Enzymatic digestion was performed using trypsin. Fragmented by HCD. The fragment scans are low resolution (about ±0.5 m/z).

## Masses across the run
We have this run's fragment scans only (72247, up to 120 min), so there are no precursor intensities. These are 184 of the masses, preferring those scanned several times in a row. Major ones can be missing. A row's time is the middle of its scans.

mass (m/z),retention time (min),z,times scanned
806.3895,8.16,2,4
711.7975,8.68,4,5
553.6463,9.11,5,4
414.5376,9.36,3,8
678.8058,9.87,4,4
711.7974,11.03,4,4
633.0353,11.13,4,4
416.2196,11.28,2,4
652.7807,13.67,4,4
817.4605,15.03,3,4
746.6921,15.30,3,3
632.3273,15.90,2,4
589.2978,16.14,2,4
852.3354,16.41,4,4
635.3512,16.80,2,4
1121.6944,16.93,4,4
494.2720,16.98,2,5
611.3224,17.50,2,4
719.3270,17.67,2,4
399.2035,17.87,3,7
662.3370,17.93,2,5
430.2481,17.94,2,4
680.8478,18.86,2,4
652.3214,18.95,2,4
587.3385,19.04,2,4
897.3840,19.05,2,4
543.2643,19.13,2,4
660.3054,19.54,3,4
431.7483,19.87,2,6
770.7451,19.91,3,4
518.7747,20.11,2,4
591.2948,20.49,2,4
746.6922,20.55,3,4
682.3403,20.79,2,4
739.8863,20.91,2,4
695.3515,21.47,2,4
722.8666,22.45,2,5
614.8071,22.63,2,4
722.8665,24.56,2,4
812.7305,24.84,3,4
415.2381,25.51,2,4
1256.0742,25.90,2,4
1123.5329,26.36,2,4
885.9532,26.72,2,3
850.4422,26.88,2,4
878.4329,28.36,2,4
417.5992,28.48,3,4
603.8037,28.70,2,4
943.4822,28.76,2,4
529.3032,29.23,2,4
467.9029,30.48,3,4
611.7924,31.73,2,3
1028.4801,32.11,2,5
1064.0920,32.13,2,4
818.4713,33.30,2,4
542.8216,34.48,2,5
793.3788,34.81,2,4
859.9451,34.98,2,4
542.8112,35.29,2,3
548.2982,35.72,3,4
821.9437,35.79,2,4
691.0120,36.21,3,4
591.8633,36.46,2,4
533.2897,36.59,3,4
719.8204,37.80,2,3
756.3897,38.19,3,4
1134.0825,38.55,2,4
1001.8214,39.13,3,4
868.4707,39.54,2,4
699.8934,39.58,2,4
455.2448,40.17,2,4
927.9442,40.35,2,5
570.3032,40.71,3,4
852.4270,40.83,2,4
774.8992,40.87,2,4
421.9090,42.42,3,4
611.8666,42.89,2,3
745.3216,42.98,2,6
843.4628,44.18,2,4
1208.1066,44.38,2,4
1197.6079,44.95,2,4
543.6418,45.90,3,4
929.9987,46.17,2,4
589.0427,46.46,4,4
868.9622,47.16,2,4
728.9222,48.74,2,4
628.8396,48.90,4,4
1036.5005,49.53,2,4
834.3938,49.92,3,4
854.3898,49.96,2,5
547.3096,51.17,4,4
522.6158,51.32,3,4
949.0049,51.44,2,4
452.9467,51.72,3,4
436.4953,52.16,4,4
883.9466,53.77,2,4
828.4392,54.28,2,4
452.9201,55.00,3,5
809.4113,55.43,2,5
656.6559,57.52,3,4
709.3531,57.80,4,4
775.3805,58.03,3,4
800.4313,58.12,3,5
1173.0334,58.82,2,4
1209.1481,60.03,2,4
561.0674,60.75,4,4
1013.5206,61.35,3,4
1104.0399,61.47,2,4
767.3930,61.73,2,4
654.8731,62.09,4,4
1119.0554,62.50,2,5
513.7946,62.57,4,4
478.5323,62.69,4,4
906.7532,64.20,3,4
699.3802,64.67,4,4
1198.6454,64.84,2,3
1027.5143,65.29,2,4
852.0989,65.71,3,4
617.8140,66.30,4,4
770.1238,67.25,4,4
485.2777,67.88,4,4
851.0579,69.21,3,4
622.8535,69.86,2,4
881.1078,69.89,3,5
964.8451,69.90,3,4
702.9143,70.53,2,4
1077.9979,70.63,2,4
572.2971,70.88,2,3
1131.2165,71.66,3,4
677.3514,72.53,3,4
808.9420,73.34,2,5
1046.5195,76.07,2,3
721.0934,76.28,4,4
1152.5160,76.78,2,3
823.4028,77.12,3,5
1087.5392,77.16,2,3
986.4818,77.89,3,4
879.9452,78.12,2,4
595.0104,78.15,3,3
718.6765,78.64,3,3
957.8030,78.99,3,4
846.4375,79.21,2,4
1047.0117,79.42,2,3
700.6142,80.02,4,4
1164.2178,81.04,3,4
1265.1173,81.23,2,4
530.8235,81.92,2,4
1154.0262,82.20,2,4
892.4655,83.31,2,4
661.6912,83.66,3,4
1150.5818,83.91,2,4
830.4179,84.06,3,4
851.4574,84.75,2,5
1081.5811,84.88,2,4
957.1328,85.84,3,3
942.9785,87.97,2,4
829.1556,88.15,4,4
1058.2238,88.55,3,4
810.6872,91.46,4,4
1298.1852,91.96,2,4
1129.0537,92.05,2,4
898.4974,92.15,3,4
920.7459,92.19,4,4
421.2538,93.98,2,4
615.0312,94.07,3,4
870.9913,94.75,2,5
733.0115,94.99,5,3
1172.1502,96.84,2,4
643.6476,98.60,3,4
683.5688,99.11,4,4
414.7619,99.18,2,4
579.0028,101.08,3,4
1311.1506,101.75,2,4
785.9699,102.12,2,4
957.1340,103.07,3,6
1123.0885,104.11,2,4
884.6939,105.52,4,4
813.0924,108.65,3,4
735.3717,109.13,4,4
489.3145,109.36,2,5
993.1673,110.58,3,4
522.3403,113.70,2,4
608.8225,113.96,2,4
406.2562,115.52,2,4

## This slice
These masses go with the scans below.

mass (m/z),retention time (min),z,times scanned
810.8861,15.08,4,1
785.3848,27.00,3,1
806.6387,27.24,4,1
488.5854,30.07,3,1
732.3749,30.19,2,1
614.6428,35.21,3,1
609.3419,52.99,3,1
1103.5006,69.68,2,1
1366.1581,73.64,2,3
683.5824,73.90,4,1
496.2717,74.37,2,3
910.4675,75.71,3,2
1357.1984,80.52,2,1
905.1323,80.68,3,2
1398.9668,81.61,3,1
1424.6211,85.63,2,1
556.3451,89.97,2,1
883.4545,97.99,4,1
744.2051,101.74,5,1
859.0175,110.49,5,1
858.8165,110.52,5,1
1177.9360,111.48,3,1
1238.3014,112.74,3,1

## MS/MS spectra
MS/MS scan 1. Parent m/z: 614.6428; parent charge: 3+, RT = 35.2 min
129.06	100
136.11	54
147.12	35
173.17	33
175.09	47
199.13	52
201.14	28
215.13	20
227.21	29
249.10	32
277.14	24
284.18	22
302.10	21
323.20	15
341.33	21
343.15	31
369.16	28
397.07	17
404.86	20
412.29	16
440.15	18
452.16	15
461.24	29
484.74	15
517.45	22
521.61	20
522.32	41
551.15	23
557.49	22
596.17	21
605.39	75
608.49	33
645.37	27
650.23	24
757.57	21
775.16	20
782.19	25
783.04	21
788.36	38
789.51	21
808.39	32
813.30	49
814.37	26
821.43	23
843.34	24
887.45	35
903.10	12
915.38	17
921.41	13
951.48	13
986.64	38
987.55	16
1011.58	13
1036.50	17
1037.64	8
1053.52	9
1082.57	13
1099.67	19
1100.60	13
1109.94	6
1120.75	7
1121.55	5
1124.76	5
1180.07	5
Interpreted peaks: a1 129.06; Imm-Y 136.11; y1 175.09; y5 2+ 323.20; b3 343.15; y6 2+ 404.86; y7 2+ or b8 2+ 461.24; y4 517.45; y5 645.37; y6 808.39; y14 2+ 843.34; b8 or y7 921.41; y8 1036.50; y8 M+1 1037.64
Shortlist:
1. RADFSTKDIYQDLNR (99%)

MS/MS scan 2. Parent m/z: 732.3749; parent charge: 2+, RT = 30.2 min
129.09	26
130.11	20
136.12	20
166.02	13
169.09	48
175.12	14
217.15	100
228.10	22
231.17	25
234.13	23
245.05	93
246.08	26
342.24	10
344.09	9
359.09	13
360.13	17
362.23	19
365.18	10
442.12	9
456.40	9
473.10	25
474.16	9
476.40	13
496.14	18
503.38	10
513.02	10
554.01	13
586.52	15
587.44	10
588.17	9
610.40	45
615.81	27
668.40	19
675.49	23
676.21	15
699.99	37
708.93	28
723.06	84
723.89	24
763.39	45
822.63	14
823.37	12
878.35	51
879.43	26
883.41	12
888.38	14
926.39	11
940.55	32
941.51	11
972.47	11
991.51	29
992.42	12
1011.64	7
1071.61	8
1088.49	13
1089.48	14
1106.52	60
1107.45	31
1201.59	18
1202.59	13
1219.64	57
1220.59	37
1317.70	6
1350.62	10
Interpreted peaks: y1-H2O 129.09; a2 217.15; y2 234.13; b2 245.05; y3 362.23; b4 473.10; b4 M+1 474.16; y4 476.40; y10 2+ 554.01; y11 2+ 610.40; b11 2+ 615.81; precursor-H2O 2+ 723.06; y7 763.39; y8 878.35; y8 M+1 879.43; y9 991.51; y9 M+1 992.42; y10-H2O 1088.49; y10-NH3 1089.48; y10 1106.52; y10 M+1 1107.45; y11-H2O 1201.59; y11 1219.64; y11 M+1 1220.59; b12 1317.70; y12 1350.62
Shortlist:
1. IMIDLDGTENKSK (99%)

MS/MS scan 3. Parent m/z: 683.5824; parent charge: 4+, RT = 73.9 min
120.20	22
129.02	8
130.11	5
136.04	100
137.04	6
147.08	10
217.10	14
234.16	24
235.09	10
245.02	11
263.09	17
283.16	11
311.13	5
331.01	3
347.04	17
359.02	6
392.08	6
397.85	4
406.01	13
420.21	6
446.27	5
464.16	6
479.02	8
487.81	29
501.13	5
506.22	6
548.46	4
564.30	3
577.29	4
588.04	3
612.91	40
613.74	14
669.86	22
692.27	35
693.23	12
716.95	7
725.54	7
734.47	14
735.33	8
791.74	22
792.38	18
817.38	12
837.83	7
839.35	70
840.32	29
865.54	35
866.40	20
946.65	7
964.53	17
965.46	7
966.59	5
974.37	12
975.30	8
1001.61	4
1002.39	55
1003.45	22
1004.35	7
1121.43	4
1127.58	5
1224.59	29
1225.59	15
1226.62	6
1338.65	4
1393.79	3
Interpreted peaks: Imm-F 120.20; y1-H2O 129.02; Imm-Y 136.04; y1 147.08; y2-NH3 217.10; y2 234.16; y3 or b6 2+ 347.04; b7 2+ 420.21; y4 446.27; b4 464.16; y9 2+ 564.30; b5 577.29; y10 2+ 612.91; y11 2+ 669.86; b6 692.27; b6 M+1 693.23; y12 2+ 734.47; y13 2+ 791.74; y7 817.38; b7 839.35; b7 M+1 840.32; y14 2+ 865.54; y8 964.53; y8 M+1 965.46; a8 974.37; b8 1002.39; b8 M+1 1003.45; y9 1127.58; y10 1224.59; y10 M+1 1225.59; y11 1338.65
Shortlist:
1. SGYRIDFYFDENPYFENKVLSK (99%)

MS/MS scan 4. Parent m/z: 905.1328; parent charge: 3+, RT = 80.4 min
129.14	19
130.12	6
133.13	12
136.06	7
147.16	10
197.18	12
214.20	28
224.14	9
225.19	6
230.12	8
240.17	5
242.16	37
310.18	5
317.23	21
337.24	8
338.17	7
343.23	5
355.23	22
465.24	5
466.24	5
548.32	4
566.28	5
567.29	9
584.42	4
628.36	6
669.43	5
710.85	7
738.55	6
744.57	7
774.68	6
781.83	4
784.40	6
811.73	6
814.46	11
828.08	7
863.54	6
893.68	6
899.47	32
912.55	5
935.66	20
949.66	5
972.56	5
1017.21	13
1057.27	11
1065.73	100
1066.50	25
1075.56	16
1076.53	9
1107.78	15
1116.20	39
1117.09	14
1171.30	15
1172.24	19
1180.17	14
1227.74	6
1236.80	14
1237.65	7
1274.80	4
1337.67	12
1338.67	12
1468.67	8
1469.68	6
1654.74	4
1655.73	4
Interpreted peaks: y1-H2O 129.14; Imm-Y 136.06; y1 147.16; a2 214.20; b2-H2O 224.14; b2 242.16; y3 317.23; b3-H2O 337.24; b3 355.23; b4-H2O 465.24; b4-NH3 466.24; b5-H2O 566.28; b5-NH3 567.29; b5 584.42; y6 628.36; y11 2+ 669.43; y7 784.40; y13 2+ 828.08; y14 2+ 863.54; precursor-H2O 3+ 899.47; y8 912.55; y16 2+ 935.66; y17 2+ 1017.21; y18 2+ 1065.73; y9 1075.56; y9 M+1 1076.53; y19 2+ 1116.20; y20-H2O 2+ 1171.30; y20 2+ 1180.17; y21 2+ 1236.80; y11 1337.67; y11 M+1 1338.67; y12 1468.67; y12 M+1 1469.68; y13 1654.74; y13 M+1 1655.73
Shortlist:
1. QLIQTPYGSAWMYVYQRPVDGLK (99%)

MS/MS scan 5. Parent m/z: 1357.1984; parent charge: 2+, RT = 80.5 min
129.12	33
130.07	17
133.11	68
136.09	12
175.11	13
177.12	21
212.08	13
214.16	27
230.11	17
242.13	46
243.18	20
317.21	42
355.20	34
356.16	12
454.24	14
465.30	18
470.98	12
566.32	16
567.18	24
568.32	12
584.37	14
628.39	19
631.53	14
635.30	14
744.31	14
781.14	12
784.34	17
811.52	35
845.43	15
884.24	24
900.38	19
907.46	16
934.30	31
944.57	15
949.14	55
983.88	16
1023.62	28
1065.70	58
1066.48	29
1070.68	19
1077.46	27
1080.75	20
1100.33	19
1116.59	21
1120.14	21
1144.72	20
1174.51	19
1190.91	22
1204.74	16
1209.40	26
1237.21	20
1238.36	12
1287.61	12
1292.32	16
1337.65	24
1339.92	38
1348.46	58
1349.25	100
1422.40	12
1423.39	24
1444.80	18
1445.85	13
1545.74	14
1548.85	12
Same neutral mass as scan 4, at another charge and at about the same time. Recurring here: that scan's b2, b3, b5, y3, y6, y7, y11 and y18 2+.
Interpreted peaks: y1-H2O 129.12; Imm-Y 136.09; a2 214.16; b2 242.13; y3 317.21; b3 355.20; b4-H2O 465.30; b5-H2O 566.32; b5-NH3 567.18; b5 584.37; y6 628.39; y7 784.34; b8-NH3 884.24; y18 2+ 1065.70; y10 1174.51; y11 1337.65; precursor-H2O 2+ 1348.46
Shortlist:
1. QLIQTPYGSAWMYVYQRPVDGLK (90%)

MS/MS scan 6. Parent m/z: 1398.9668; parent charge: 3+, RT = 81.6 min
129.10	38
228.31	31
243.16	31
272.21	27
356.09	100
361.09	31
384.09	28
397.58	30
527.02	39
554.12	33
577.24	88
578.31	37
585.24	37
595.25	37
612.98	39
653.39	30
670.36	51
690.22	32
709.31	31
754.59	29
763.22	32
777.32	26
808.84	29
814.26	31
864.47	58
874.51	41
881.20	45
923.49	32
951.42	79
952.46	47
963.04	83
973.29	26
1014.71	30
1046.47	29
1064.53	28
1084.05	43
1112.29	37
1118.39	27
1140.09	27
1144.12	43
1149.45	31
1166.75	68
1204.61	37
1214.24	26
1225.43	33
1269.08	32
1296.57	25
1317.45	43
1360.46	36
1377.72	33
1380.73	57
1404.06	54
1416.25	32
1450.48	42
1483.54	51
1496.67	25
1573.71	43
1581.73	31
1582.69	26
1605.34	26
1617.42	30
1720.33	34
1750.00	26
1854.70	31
Interpreted peaks: b3 356.09; y2 361.09; y4 577.24; y4 M+1 578.31; b6 670.36; y5 690.22; y6 777.32; y7 864.47; y8 951.42; y8 M+1 952.46; y9-H2O 1046.47; y9 1064.53; b12-H2O 1377.72; y14 1581.73; y14 M+1 1582.69
Shortlist:
1. LNQLSNQVDNLRLADNDSDGSPMDSDGEELSSSISEWR picked at isotope +1 (85%)
2. anything else (15%)

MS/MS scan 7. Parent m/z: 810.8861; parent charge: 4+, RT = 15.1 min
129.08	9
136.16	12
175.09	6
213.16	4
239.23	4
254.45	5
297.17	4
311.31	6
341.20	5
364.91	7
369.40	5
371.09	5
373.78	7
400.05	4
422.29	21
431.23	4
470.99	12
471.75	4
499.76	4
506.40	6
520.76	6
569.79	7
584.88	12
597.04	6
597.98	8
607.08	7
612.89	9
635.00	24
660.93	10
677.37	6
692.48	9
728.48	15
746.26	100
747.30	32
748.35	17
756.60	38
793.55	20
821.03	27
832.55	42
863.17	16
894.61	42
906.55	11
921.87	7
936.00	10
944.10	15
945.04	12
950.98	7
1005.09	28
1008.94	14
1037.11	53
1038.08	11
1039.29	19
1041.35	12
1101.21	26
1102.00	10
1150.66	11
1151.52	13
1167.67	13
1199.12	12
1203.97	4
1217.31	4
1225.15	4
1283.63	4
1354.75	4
Interpreted peaks: a1 129.08; Imm-Y 136.16; y1 175.09; y3 371.09; b6 2+ 373.78; b7 2+ 422.29; b8 2+ 470.99; b11 2+ 612.89; y12 2+ 635.00; b12 2+ 677.37; y13 2+ 692.48; b6 746.26; b6 M+1 747.30; y15 2+ 756.60; y16 2+ 821.03; y24 3+ 832.55; y17 2+ 894.61; y18 2+ 944.10; y19 2+ 1008.94; y20 2+ 1037.11; b9 1039.29; y21 2+ 1101.21; y22 2+ 1150.66; b10 1167.67; y23 2+ 1199.12
Shortlist:
1. RPQYSNPPVQGEVM(+15.99)EGADNQGAGEQGRPVR picked at isotope +1 (90%)

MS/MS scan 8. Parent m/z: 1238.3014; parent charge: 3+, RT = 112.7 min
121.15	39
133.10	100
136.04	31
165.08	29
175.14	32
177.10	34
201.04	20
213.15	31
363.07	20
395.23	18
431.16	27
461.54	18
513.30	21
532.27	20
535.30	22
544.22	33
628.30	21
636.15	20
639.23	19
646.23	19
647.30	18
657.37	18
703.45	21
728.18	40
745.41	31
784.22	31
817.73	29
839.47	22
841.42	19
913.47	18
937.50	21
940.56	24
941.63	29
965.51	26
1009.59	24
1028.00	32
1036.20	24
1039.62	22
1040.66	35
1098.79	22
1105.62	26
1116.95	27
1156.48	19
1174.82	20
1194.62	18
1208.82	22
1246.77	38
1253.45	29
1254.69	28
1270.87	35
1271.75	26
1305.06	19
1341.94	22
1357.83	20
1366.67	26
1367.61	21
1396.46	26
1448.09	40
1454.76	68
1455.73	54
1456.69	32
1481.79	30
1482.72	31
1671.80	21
Interpreted peaks: Imm-Y 136.04; y1 175.14; y4 532.27; y5-H2O 628.30; y5 646.23; y6 745.41; b16 2+ 839.47; b8 841.42; b9 940.56; b10 1039.62; y10-NH3 1156.48; b13 1366.67; b13 M+1 1367.61; b27 2+ 1448.09; y13 1454.76; y13 M+1 1455.73; b14 1481.79; b14 M+1 1482.72
Shortlist:
1. HSLLGYLGVVVDIDPVYSLSEPSPDELAVNDELR picked at isotope +2 (70%)
2. HSLLGYLGVVVDIDPVYSLSEPSPDELAVN(+0.98)DELR picked at isotope +1 (20%)
A deamidated peptide is hard to tell from a heavier isotope of the unmodified one.

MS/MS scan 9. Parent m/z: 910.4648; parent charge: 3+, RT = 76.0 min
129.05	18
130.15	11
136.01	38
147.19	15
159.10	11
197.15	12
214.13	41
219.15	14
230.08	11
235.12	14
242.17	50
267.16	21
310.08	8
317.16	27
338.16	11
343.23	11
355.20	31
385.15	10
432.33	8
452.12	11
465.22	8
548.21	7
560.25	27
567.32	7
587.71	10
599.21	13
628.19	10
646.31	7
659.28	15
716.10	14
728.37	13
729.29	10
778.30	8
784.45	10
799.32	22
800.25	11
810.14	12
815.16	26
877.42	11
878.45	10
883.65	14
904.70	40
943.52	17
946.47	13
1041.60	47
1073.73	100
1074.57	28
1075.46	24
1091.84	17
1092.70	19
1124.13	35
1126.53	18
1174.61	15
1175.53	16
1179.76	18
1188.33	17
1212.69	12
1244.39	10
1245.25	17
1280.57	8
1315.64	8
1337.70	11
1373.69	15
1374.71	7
Relative to scan 5, this peptide measures about 15.99 Da heavier. The peaks in common include scan 5's b3, y3, y6, y7, y10 and y11. Moved by the same mass, divided by the ion's charge: scan 5's y18 2+ to 1073.73.
Interpreted peaks: y1-H2O 129.05; Imm-Y 136.01; y1 147.19; Imm-W 159.10; a2 214.13; b2 or y2-H2O 242.17; y3 317.16; b3-NH3 338.16; b3 355.20; y4 432.33; b4-H2O 465.22; b5-NH3 567.32; y6 628.19; y18 3+ 716.10; b13 2+ 778.30; y7 784.45; precursor-H2O 3+ 904.70; y16 2+ 943.52; b10-H2O 1041.60; y18 2+ 1073.73; y19 2+ 1124.13; y10 1174.61; y20 2+ 1188.33; y21 2+ 1244.39; y11 1337.70
Shortlist:
1. QLIQTPYGSAWM(+15.99)YVYQRPVDGLK (98%)

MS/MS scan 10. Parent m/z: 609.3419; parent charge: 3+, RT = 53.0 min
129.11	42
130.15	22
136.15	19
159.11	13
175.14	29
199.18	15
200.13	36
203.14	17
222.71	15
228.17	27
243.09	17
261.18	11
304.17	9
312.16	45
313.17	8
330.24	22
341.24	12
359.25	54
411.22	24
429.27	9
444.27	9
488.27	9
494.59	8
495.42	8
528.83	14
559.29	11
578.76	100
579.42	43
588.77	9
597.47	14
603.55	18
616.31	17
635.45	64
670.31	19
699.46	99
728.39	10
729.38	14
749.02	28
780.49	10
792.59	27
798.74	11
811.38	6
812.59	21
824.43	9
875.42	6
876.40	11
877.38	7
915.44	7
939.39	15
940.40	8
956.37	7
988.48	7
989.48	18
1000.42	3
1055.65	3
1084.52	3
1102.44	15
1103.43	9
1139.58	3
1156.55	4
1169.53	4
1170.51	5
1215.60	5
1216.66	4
Interpreted peaks: y1 175.14; y3 2+ 222.71; b2 243.09; b3-H2O 312.16; b3 330.24; y6 2+ 359.25; b4 429.27; y3 444.27; y9 2+ 494.59; y15 3+ 528.83; y4 559.29; y11 2+ 578.76; precursor-H2O 3+ 603.55; y5 616.31; y12 2+ 635.45; b6 670.31; y13 2+ 699.46; y14 2+ 749.02; y15 2+ 792.59; y9 988.48; y11-NH3 1139.58; y11 1156.55
Shortlist:
1. (+27.99)-TLSVKIPAGVDTGDRIR (85%)
2. T(+27.99)LSVKIPAGVDTGDRIR (5%)
The site of the modification is ambiguous.

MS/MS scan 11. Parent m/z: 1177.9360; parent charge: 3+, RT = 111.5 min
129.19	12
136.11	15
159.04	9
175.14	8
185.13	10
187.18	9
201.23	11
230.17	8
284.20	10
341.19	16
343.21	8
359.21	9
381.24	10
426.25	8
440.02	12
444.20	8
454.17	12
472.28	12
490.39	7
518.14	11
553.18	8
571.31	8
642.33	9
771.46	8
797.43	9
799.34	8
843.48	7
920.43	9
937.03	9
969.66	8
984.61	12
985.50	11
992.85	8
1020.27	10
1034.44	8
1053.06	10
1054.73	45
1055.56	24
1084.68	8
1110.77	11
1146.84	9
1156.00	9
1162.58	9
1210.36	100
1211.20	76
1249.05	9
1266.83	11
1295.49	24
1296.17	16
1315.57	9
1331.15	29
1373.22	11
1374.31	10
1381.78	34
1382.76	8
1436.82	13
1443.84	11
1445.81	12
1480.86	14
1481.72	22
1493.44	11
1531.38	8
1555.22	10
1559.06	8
Interpreted peaks: y1-H2O 129.19; Imm-W 159.04; b2 185.13; b4-H2O 341.19; b4 359.21; y3 381.24; b5-H2O 454.17; b5 472.28; b6 571.31; b7 642.33; y13 2+ 797.43; a9 843.48; b20 2+ 969.66; y18 2+ or b22 2+ 1054.73; a12 1084.68; y21 2+ 1210.36; y22 2+ 1266.83; y23 2+ 1295.49; y24 2+ 1331.15; y27 2+ 1480.86
Shortlist:
1. IASSIVAQTAGIPTLPWSGSGLRVDWQENDFSK picked at isotope +1 (85%)
2. anything else (15%)

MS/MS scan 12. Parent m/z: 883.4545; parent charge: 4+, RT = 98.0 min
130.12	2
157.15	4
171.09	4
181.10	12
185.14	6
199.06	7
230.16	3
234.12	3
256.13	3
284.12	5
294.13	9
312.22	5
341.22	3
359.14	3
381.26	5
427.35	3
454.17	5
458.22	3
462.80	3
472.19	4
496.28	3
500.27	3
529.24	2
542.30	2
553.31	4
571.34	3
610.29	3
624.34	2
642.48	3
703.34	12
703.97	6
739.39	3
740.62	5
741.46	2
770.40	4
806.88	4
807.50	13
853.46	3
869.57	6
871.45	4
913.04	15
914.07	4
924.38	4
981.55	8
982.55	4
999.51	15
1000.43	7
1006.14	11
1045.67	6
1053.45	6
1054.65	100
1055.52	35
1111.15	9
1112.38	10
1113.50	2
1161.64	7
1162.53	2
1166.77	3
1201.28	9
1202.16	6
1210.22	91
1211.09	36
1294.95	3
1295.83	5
Interpreted peaks: y1-NH3 130.12; a2 157.15; b2 185.14; y2 234.12; b4-H2O 341.22; b4 359.14; y3 381.26; b5-H2O 454.17; b5 472.19; y4 496.28; b6-H2O 553.31; b6 571.34; y5 610.29; b7-H2O 624.34; b7 642.48; y18 3+ or y11-H2O 2+ 703.34; y6 739.39; b8 770.40; y21 3+ 807.50; b9-H2O 853.46; b9 871.45; y16 2+ 913.04; b11-H2O 981.55; b11 999.51; b11 M+1 1000.43; y17 2+ 1006.14; y8 1053.45; y18 2+ or b22 2+ 1054.65; y19 2+ 1111.15; y20 2+ 1161.64; y21-H2O 2+ 1201.28; y21 2+ 1210.22
Shortlist:
1. IASSIVAQTAGIPTLPWSGSGLRVDWQENDFSK (99%)

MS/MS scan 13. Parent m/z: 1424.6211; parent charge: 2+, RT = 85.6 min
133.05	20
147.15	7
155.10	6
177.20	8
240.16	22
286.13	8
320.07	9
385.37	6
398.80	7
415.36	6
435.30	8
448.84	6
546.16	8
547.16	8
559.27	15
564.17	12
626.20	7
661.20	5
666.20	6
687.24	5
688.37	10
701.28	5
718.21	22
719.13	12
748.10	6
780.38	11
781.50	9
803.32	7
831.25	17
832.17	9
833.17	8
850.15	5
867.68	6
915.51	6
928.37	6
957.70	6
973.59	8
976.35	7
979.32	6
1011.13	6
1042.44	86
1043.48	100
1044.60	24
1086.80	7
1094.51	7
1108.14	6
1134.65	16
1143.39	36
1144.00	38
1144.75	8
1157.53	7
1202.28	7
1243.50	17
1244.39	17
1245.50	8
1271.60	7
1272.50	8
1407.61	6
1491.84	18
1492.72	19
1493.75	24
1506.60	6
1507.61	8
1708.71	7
Interpreted peaks: y1 147.15; y2-NH3 286.13; b5-H2O 546.16; y5 559.27; b5 564.17; b6 661.20; y6 688.37; b7 718.21; b7 M+1 719.13; a8 803.32; b8 831.25; b8 M+1 832.17; y9-NH3 928.37; y10 1042.44; y21 2+ 1094.51; y22 2+ 1143.39; y11 1157.53; y13 1271.60
Shortlist:
1. (+42.01)-SGFDDPGIFYSDSFGGDPGAEEGQARK (90%)

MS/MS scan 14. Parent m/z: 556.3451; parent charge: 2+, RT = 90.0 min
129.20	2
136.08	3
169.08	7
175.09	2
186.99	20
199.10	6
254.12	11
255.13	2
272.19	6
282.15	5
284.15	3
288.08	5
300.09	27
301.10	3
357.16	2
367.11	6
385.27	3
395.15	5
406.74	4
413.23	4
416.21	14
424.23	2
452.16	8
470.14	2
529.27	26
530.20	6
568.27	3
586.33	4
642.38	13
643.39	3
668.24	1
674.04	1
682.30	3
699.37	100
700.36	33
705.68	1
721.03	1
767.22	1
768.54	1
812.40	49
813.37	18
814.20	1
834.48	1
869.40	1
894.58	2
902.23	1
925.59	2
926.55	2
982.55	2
Interpreted peaks: b2-H2O 169.08; b2 186.99; a3 272.19; b3-H2O 282.15; y2 288.08; b3 300.09; a4 385.27; b4-H2O 395.15; y7 2+ 406.74; b4 413.23; y3 416.21; b5-H2O 452.16; b5 470.14; y4 529.27; y4 M+1 530.20; y5 642.38; y5 M+1 643.39; y6-NH3 682.30; y6 699.37; y6 M+1 700.36; y7 812.40; y7 M+1 813.37; y9 982.55
Shortlist:
1. EGIIGLLQRL (99%)

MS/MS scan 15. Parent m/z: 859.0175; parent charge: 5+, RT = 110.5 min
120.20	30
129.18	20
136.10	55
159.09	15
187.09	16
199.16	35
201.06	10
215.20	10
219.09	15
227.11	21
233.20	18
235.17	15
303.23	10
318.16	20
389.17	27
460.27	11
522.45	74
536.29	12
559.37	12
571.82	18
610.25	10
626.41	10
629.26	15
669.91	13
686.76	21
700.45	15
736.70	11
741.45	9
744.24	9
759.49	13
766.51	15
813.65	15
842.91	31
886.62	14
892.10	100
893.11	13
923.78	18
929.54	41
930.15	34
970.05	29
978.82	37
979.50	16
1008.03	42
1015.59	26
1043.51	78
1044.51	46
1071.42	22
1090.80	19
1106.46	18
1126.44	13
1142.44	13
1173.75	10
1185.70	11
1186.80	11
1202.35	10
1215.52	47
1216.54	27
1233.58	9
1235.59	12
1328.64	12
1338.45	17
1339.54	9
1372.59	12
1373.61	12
Interpreted peaks: Imm-F 120.20; Imm-Y 136.10; a2 199.16; b2 227.11; y2 303.23; y8 2+ 522.45; y4 559.37; y9 2+ 571.82; b6 626.41; y23 3+ 842.91; y24 3+ 892.10; y25 3+ or y7-NH3 929.54; y26 3+ or y17 2+ 978.82; y8 1043.51; y8 M+1 1044.51; b10 or y20 2+ 1106.46; y9 1142.44; b22 2+ 1215.52; y11 1372.59; y11 M+1 1373.61
Shortlist:
1. LIADVNFDMSYSFIFSARPGTPAADMVDDVPEEEKKQR picked at isotope +2 (80%)
2. LIADVN(+0.98)FDMSYSFIFSARPGTPAADMVDDVPEEEKKQR picked at isotope +1 (10%)
A deamidated peptide is hard to tell from a heavier isotope of the unmodified one.

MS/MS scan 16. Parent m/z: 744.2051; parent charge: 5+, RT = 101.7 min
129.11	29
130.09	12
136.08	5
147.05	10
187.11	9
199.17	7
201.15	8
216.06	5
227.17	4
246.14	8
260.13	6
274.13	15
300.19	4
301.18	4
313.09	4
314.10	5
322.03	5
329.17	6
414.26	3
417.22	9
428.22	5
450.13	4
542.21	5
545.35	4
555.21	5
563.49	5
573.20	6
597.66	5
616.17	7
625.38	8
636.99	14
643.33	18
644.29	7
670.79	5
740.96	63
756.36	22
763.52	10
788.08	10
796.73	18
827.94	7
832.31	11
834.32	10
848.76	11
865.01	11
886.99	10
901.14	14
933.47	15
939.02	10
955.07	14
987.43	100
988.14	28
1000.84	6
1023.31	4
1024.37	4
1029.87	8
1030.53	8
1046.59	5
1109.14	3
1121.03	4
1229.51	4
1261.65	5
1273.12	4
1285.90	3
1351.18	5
Interpreted peaks: none
Shortlist: not identified

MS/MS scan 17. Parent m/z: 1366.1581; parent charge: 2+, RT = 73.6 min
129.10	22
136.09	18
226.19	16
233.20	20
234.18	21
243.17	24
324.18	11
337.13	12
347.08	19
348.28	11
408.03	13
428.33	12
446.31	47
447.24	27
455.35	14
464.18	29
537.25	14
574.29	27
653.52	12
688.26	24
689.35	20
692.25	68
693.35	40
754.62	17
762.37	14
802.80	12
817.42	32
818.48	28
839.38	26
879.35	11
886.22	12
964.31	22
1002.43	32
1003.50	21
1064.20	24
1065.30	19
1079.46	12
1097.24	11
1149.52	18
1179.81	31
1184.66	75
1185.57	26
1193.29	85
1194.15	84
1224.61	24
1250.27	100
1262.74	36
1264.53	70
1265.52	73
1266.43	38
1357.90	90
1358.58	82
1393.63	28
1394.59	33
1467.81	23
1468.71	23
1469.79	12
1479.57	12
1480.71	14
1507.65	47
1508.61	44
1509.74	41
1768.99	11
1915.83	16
Same neutral mass as scan 3, in a different charge state and at about the same time. Shared peaks include scan 3's b4, b6, b7, b8, y2, y4, y7 and y10.
Interpreted peaks: y1-H2O 129.10; Imm-Y 136.09; y2 234.18; y3 347.08; y4-H2O 428.33; y4 446.31; b4 464.18; y5 574.29; y6 or b11-H2O 2+ 688.26; b6 692.25; b6 M+1 693.35; b13 2+ 802.80; y7 817.42; b7 839.38; b8 1002.43; b8 M+1 1003.50; b17 2+ 1079.46; b9 1149.52; b19 2+ 1193.29; y10 1224.61; b10 1264.53; b11 1393.63; y12 1467.81; y12 M+1 1468.71; a12 1479.57; b12 1507.65; b12 M+1 1508.61
Shortlist:
1. SGYRIDFYFDENPYFENKVLSK (99%)

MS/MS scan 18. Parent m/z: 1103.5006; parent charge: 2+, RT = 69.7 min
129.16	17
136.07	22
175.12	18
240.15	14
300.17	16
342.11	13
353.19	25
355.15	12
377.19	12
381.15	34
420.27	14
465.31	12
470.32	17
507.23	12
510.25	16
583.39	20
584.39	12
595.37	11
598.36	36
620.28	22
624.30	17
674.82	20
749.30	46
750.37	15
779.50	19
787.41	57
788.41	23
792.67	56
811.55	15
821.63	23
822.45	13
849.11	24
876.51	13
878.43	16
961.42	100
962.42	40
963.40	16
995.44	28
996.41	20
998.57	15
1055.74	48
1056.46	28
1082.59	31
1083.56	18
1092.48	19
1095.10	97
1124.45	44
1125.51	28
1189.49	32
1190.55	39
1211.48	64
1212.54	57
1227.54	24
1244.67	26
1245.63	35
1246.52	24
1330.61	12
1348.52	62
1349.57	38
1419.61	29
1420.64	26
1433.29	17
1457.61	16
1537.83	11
Interpreted peaks: Imm-Y 136.07; y1 175.12; a3 240.15; a4 353.19; b4 381.15; y4 420.27; y5 507.23; b5 510.25; y6 620.28; b6 624.30; y12 2+ 674.82; y7 749.30; y7 M+1 750.37; b7 787.41; b7 M+1 788.41; y15 2+ 849.11; y9 961.42; y9 M+1 962.42; b9 995.44; b9 M+1 996.41; y18 2+ 998.57; b10 1082.59; b10 M+1 1083.56; y10 1124.45; y10 M+1 1125.51; y11 1211.48; y11 M+1 1212.54; b11-H2O 1227.54; b11 1245.63; b11 M+1 1246.52; y12-H2O 1330.61; y12 1348.52; y12 M+1 1349.57; y13 1419.61; y13 M+1 1420.64; b13 1457.61
Shortlist:
1. (-17.03)-QVGLENYAHSYPDELSGGMR (99%)

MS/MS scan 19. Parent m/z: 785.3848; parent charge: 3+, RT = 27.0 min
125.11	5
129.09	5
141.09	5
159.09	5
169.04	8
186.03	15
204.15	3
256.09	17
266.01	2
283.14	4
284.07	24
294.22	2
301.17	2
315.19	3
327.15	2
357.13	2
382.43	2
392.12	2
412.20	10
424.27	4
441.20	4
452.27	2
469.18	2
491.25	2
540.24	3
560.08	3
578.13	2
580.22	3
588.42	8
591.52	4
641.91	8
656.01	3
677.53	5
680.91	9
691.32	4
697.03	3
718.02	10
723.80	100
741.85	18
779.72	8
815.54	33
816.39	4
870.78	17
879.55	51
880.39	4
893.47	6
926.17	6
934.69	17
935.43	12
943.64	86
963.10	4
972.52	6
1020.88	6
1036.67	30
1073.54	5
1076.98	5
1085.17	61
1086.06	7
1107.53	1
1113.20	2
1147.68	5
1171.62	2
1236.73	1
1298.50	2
Interpreted peaks: y1-H2O 129.09; Imm-W 159.09; b2-NH3 169.04; b2 186.03; y2 204.15; b3 283.14; y3-H2O 315.19; b4 469.18; b5-NH3 580.22; y5 588.42; y10 2+ 591.52; b11 2+ 656.01; b18 3+ or y18-H2O 3+ 718.02; y18 3+ 723.80; y13 2+ 741.85; precursor-H2O 3+ 779.72; y14 2+ 815.54; y15-H2O 2+ or y15-NH3 2+ 870.78; y15 2+ 879.55; y16-H2O 2+ 934.69; y16 2+ or b8 943.64; y17 2+ 1036.67; y18 2+ 1085.17
Shortlist:
1. ANPWQQFAETHNK(+42.01)GDRVEGK (75%)
2. anything else (25%)

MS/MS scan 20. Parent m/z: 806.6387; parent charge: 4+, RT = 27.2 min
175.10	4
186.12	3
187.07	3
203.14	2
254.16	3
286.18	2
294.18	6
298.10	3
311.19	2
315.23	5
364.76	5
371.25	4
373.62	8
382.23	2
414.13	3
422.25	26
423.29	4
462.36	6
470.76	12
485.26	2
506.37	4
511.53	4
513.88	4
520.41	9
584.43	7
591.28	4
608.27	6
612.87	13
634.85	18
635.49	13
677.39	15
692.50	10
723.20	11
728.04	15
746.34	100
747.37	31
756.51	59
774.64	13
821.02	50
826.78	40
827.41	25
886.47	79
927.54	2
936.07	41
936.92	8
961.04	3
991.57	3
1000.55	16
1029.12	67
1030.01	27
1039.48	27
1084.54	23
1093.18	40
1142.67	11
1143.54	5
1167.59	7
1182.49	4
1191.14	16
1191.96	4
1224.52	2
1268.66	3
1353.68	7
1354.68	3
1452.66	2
Interpreted peaks: y1 175.10; y3 2+ 186.12; b2 254.16; y3 371.25; b6 2+ 373.62; b3 382.23; b7 2+ 422.25; b8 2+ 470.76; y9 2+ 485.26; y10 2+ 513.88; b9 2+ 520.41; b11 2+ 612.87; y12 2+ 634.85; b12 2+ 677.39; y13 2+ 692.50; y21-H2O 3+ 723.20; y14 2+ 728.04; b6 746.34; b6 M+1 747.37; y15 2+ 756.51; y16 2+ 821.02; y24 3+ 826.78; y17 2+ 886.47; y18 2+ 936.07; y19 2+ 1000.55; y20 2+ 1029.12; b9 1039.48; y21 2+ 1093.18; y22 2+ 1142.67; b10 1167.59; y23 2+ 1191.14; b11 1224.52; y12 1268.66; b12 1353.68; b12 M+1 1354.68; b13 1452.66
Shortlist:
1. RPQYSNPPVQGEVMEGADNQGAGEQGRPVR (99%)

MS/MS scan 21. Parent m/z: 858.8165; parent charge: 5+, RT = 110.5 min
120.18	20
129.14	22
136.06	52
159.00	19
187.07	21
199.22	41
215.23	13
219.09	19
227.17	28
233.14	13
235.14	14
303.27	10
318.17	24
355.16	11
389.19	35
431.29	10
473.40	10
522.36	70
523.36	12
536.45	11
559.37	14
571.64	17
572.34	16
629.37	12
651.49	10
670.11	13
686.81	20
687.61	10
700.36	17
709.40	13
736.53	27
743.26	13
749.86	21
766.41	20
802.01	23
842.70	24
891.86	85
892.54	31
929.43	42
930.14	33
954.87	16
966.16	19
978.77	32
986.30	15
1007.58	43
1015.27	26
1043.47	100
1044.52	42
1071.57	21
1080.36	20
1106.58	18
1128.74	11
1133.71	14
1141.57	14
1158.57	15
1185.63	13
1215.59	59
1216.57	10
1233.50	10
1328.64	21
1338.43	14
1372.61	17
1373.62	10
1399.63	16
Interpreted peaks: Imm-F 120.18; Imm-Y 136.06; a2 199.22; b2 227.17; y2 303.27; y3 431.29; y8 2+ 522.36; y4 559.37; y10 2+ 629.37; y11 2+ 686.81; y12 2+ 736.53; y13 2+ 802.01; y24 3+ 891.86; y25 3+ or y7-NH3 929.43; y26 3+ 978.77; y27 3+ 1007.58; y8 1043.47; y8 M+1 1044.52; b10 or y20 2+ 1106.58; b22 2+ 1215.59; y11 1372.61; y11 M+1 1373.62
Shortlist:
1. LIADVNFDMSYSFIFSARPGTPAADMVDDVPEEEKKQR picked at isotope +1 (75%)
2. LIADVN(+0.98)FDMSYSFIFSARPGTPAADMVDDVPEEEKKQR (15%)
A deamidated peptide is hard to tell from a heavier isotope of the unmodified one.

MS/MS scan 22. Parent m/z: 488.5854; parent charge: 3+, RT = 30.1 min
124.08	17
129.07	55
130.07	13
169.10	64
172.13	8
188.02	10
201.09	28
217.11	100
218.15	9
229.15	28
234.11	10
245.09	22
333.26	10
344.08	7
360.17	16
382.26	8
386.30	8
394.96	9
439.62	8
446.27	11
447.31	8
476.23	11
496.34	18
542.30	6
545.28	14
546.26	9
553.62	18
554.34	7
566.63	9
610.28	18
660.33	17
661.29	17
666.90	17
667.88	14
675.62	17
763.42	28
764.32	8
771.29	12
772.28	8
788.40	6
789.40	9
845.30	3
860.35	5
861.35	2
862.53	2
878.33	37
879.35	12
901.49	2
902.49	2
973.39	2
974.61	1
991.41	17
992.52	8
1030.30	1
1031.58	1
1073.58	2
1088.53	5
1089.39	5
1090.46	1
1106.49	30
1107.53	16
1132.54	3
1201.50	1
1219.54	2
The same neutral mass as scan 2, in a different charge state and at about the same time. Shared peaks include scan 2's y4, y7, y8, y9, y10, y10 2+, y11 and y11 2+.
Interpreted peaks: y1-H2O 129.07; a2 217.11; y2 234.11; b2 245.09; y7 2+ 382.26; y8 2+ 439.62; y4 476.23; y9 2+ 496.34; y10 2+ 553.62; y11 2+ 610.28; y12-H2O 2+ 666.90; y12 2+ 675.62; y7 763.42; y7 M+1 764.32; y8-H2O 860.35; y8 878.33; y8 M+1 879.35; y9 991.41; y9 M+1 992.52; y10-H2O 1088.53; y10-NH3 1089.39; y10-NH3 M+1 1090.46; y10 1106.49; y10 M+1 1107.53; y11 1219.54
Shortlist:
1. IMIDLDGTENKSK (99%)

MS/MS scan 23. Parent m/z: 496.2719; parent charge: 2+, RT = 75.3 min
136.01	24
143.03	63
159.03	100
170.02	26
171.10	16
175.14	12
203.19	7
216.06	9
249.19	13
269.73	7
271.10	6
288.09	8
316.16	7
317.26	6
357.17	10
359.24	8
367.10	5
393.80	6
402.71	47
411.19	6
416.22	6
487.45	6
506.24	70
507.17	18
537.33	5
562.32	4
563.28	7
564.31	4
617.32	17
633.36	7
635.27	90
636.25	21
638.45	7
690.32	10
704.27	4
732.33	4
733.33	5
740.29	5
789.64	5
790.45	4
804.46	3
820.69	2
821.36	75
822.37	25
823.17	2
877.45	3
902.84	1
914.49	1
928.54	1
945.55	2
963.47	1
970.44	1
Interpreted peaks: a2 143.03; Imm-W 159.03; b2 171.10; y2 203.19; b3 357.17; y3 359.24; y6 2+ 411.19; y4 506.24; y4 M+1 507.17; y5-H2O 617.32; b5 633.36; y5 635.27; y5 M+1 636.25; y6-NH3 804.46; y6 821.36; y6 M+1 822.37
Shortlist:
1. GLWEFRLA (99%)

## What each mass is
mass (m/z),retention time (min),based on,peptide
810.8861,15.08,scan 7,RPQYSNPPVQGEVM(+15.99)EGADNQGAGEQGRPVR picked at isotope +1
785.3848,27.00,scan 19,ANPWQQFAETHNK(+42.01)GDRVEGK (uncertain)
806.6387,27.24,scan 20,RPQYSNPPVQGEVMEGADNQGAGEQGRPVR
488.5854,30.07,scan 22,IMIDLDGTENKSK
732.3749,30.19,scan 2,IMIDLDGTENKSK
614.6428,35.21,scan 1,RADFSTKDIYQDLNR
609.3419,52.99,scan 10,(+27.99)-TLSVKIPAGVDTGDRIR (site uncertain)
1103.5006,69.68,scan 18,(-17.03)-QVGLENYAHSYPDELSGGMR
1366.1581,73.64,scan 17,SGYRIDFYFDENPYFENKVLSK
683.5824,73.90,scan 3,SGYRIDFYFDENPYFENKVLSK
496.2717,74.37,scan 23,GLWEFRLA
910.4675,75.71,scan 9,QLIQTPYGSAWM(+15.99)YVYQRPVDGLK
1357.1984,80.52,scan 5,QLIQTPYGSAWMYVYQRPVDGLK
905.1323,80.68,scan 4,QLIQTPYGSAWMYVYQRPVDGLK
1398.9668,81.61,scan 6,LNQLSNQVDNLRLADNDSDGSPMDSDGEELSSSISEWR picked at isotope +1
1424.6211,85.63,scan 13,(+42.01)-SGFDDPGIFYSDSFGGDPGAEEGQARK
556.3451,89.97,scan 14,EGIIGLLQRL
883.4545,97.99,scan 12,IASSIVAQTAGIPTLPWSGSGLRVDWQENDFSK
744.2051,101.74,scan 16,unlabelled
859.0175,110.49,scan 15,LIADVNFDMSYSFIFSARPGTPAADMVDDVPEEEKKQR picked at isotope +2 (uncertain)
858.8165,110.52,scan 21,LIADVNFDMSYSFIFSARPGTPAADMVDDVPEEEKKQR picked at isotope +1 (uncertain)
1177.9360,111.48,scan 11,IASSIVAQTAGIPTLPWSGSGLRVDWQENDFSK picked at isotope +1
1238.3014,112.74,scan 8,HSLLGYLGVVVDIDPVYSLSEPSPDELAVNDELR picked at isotope +2 (uncertain)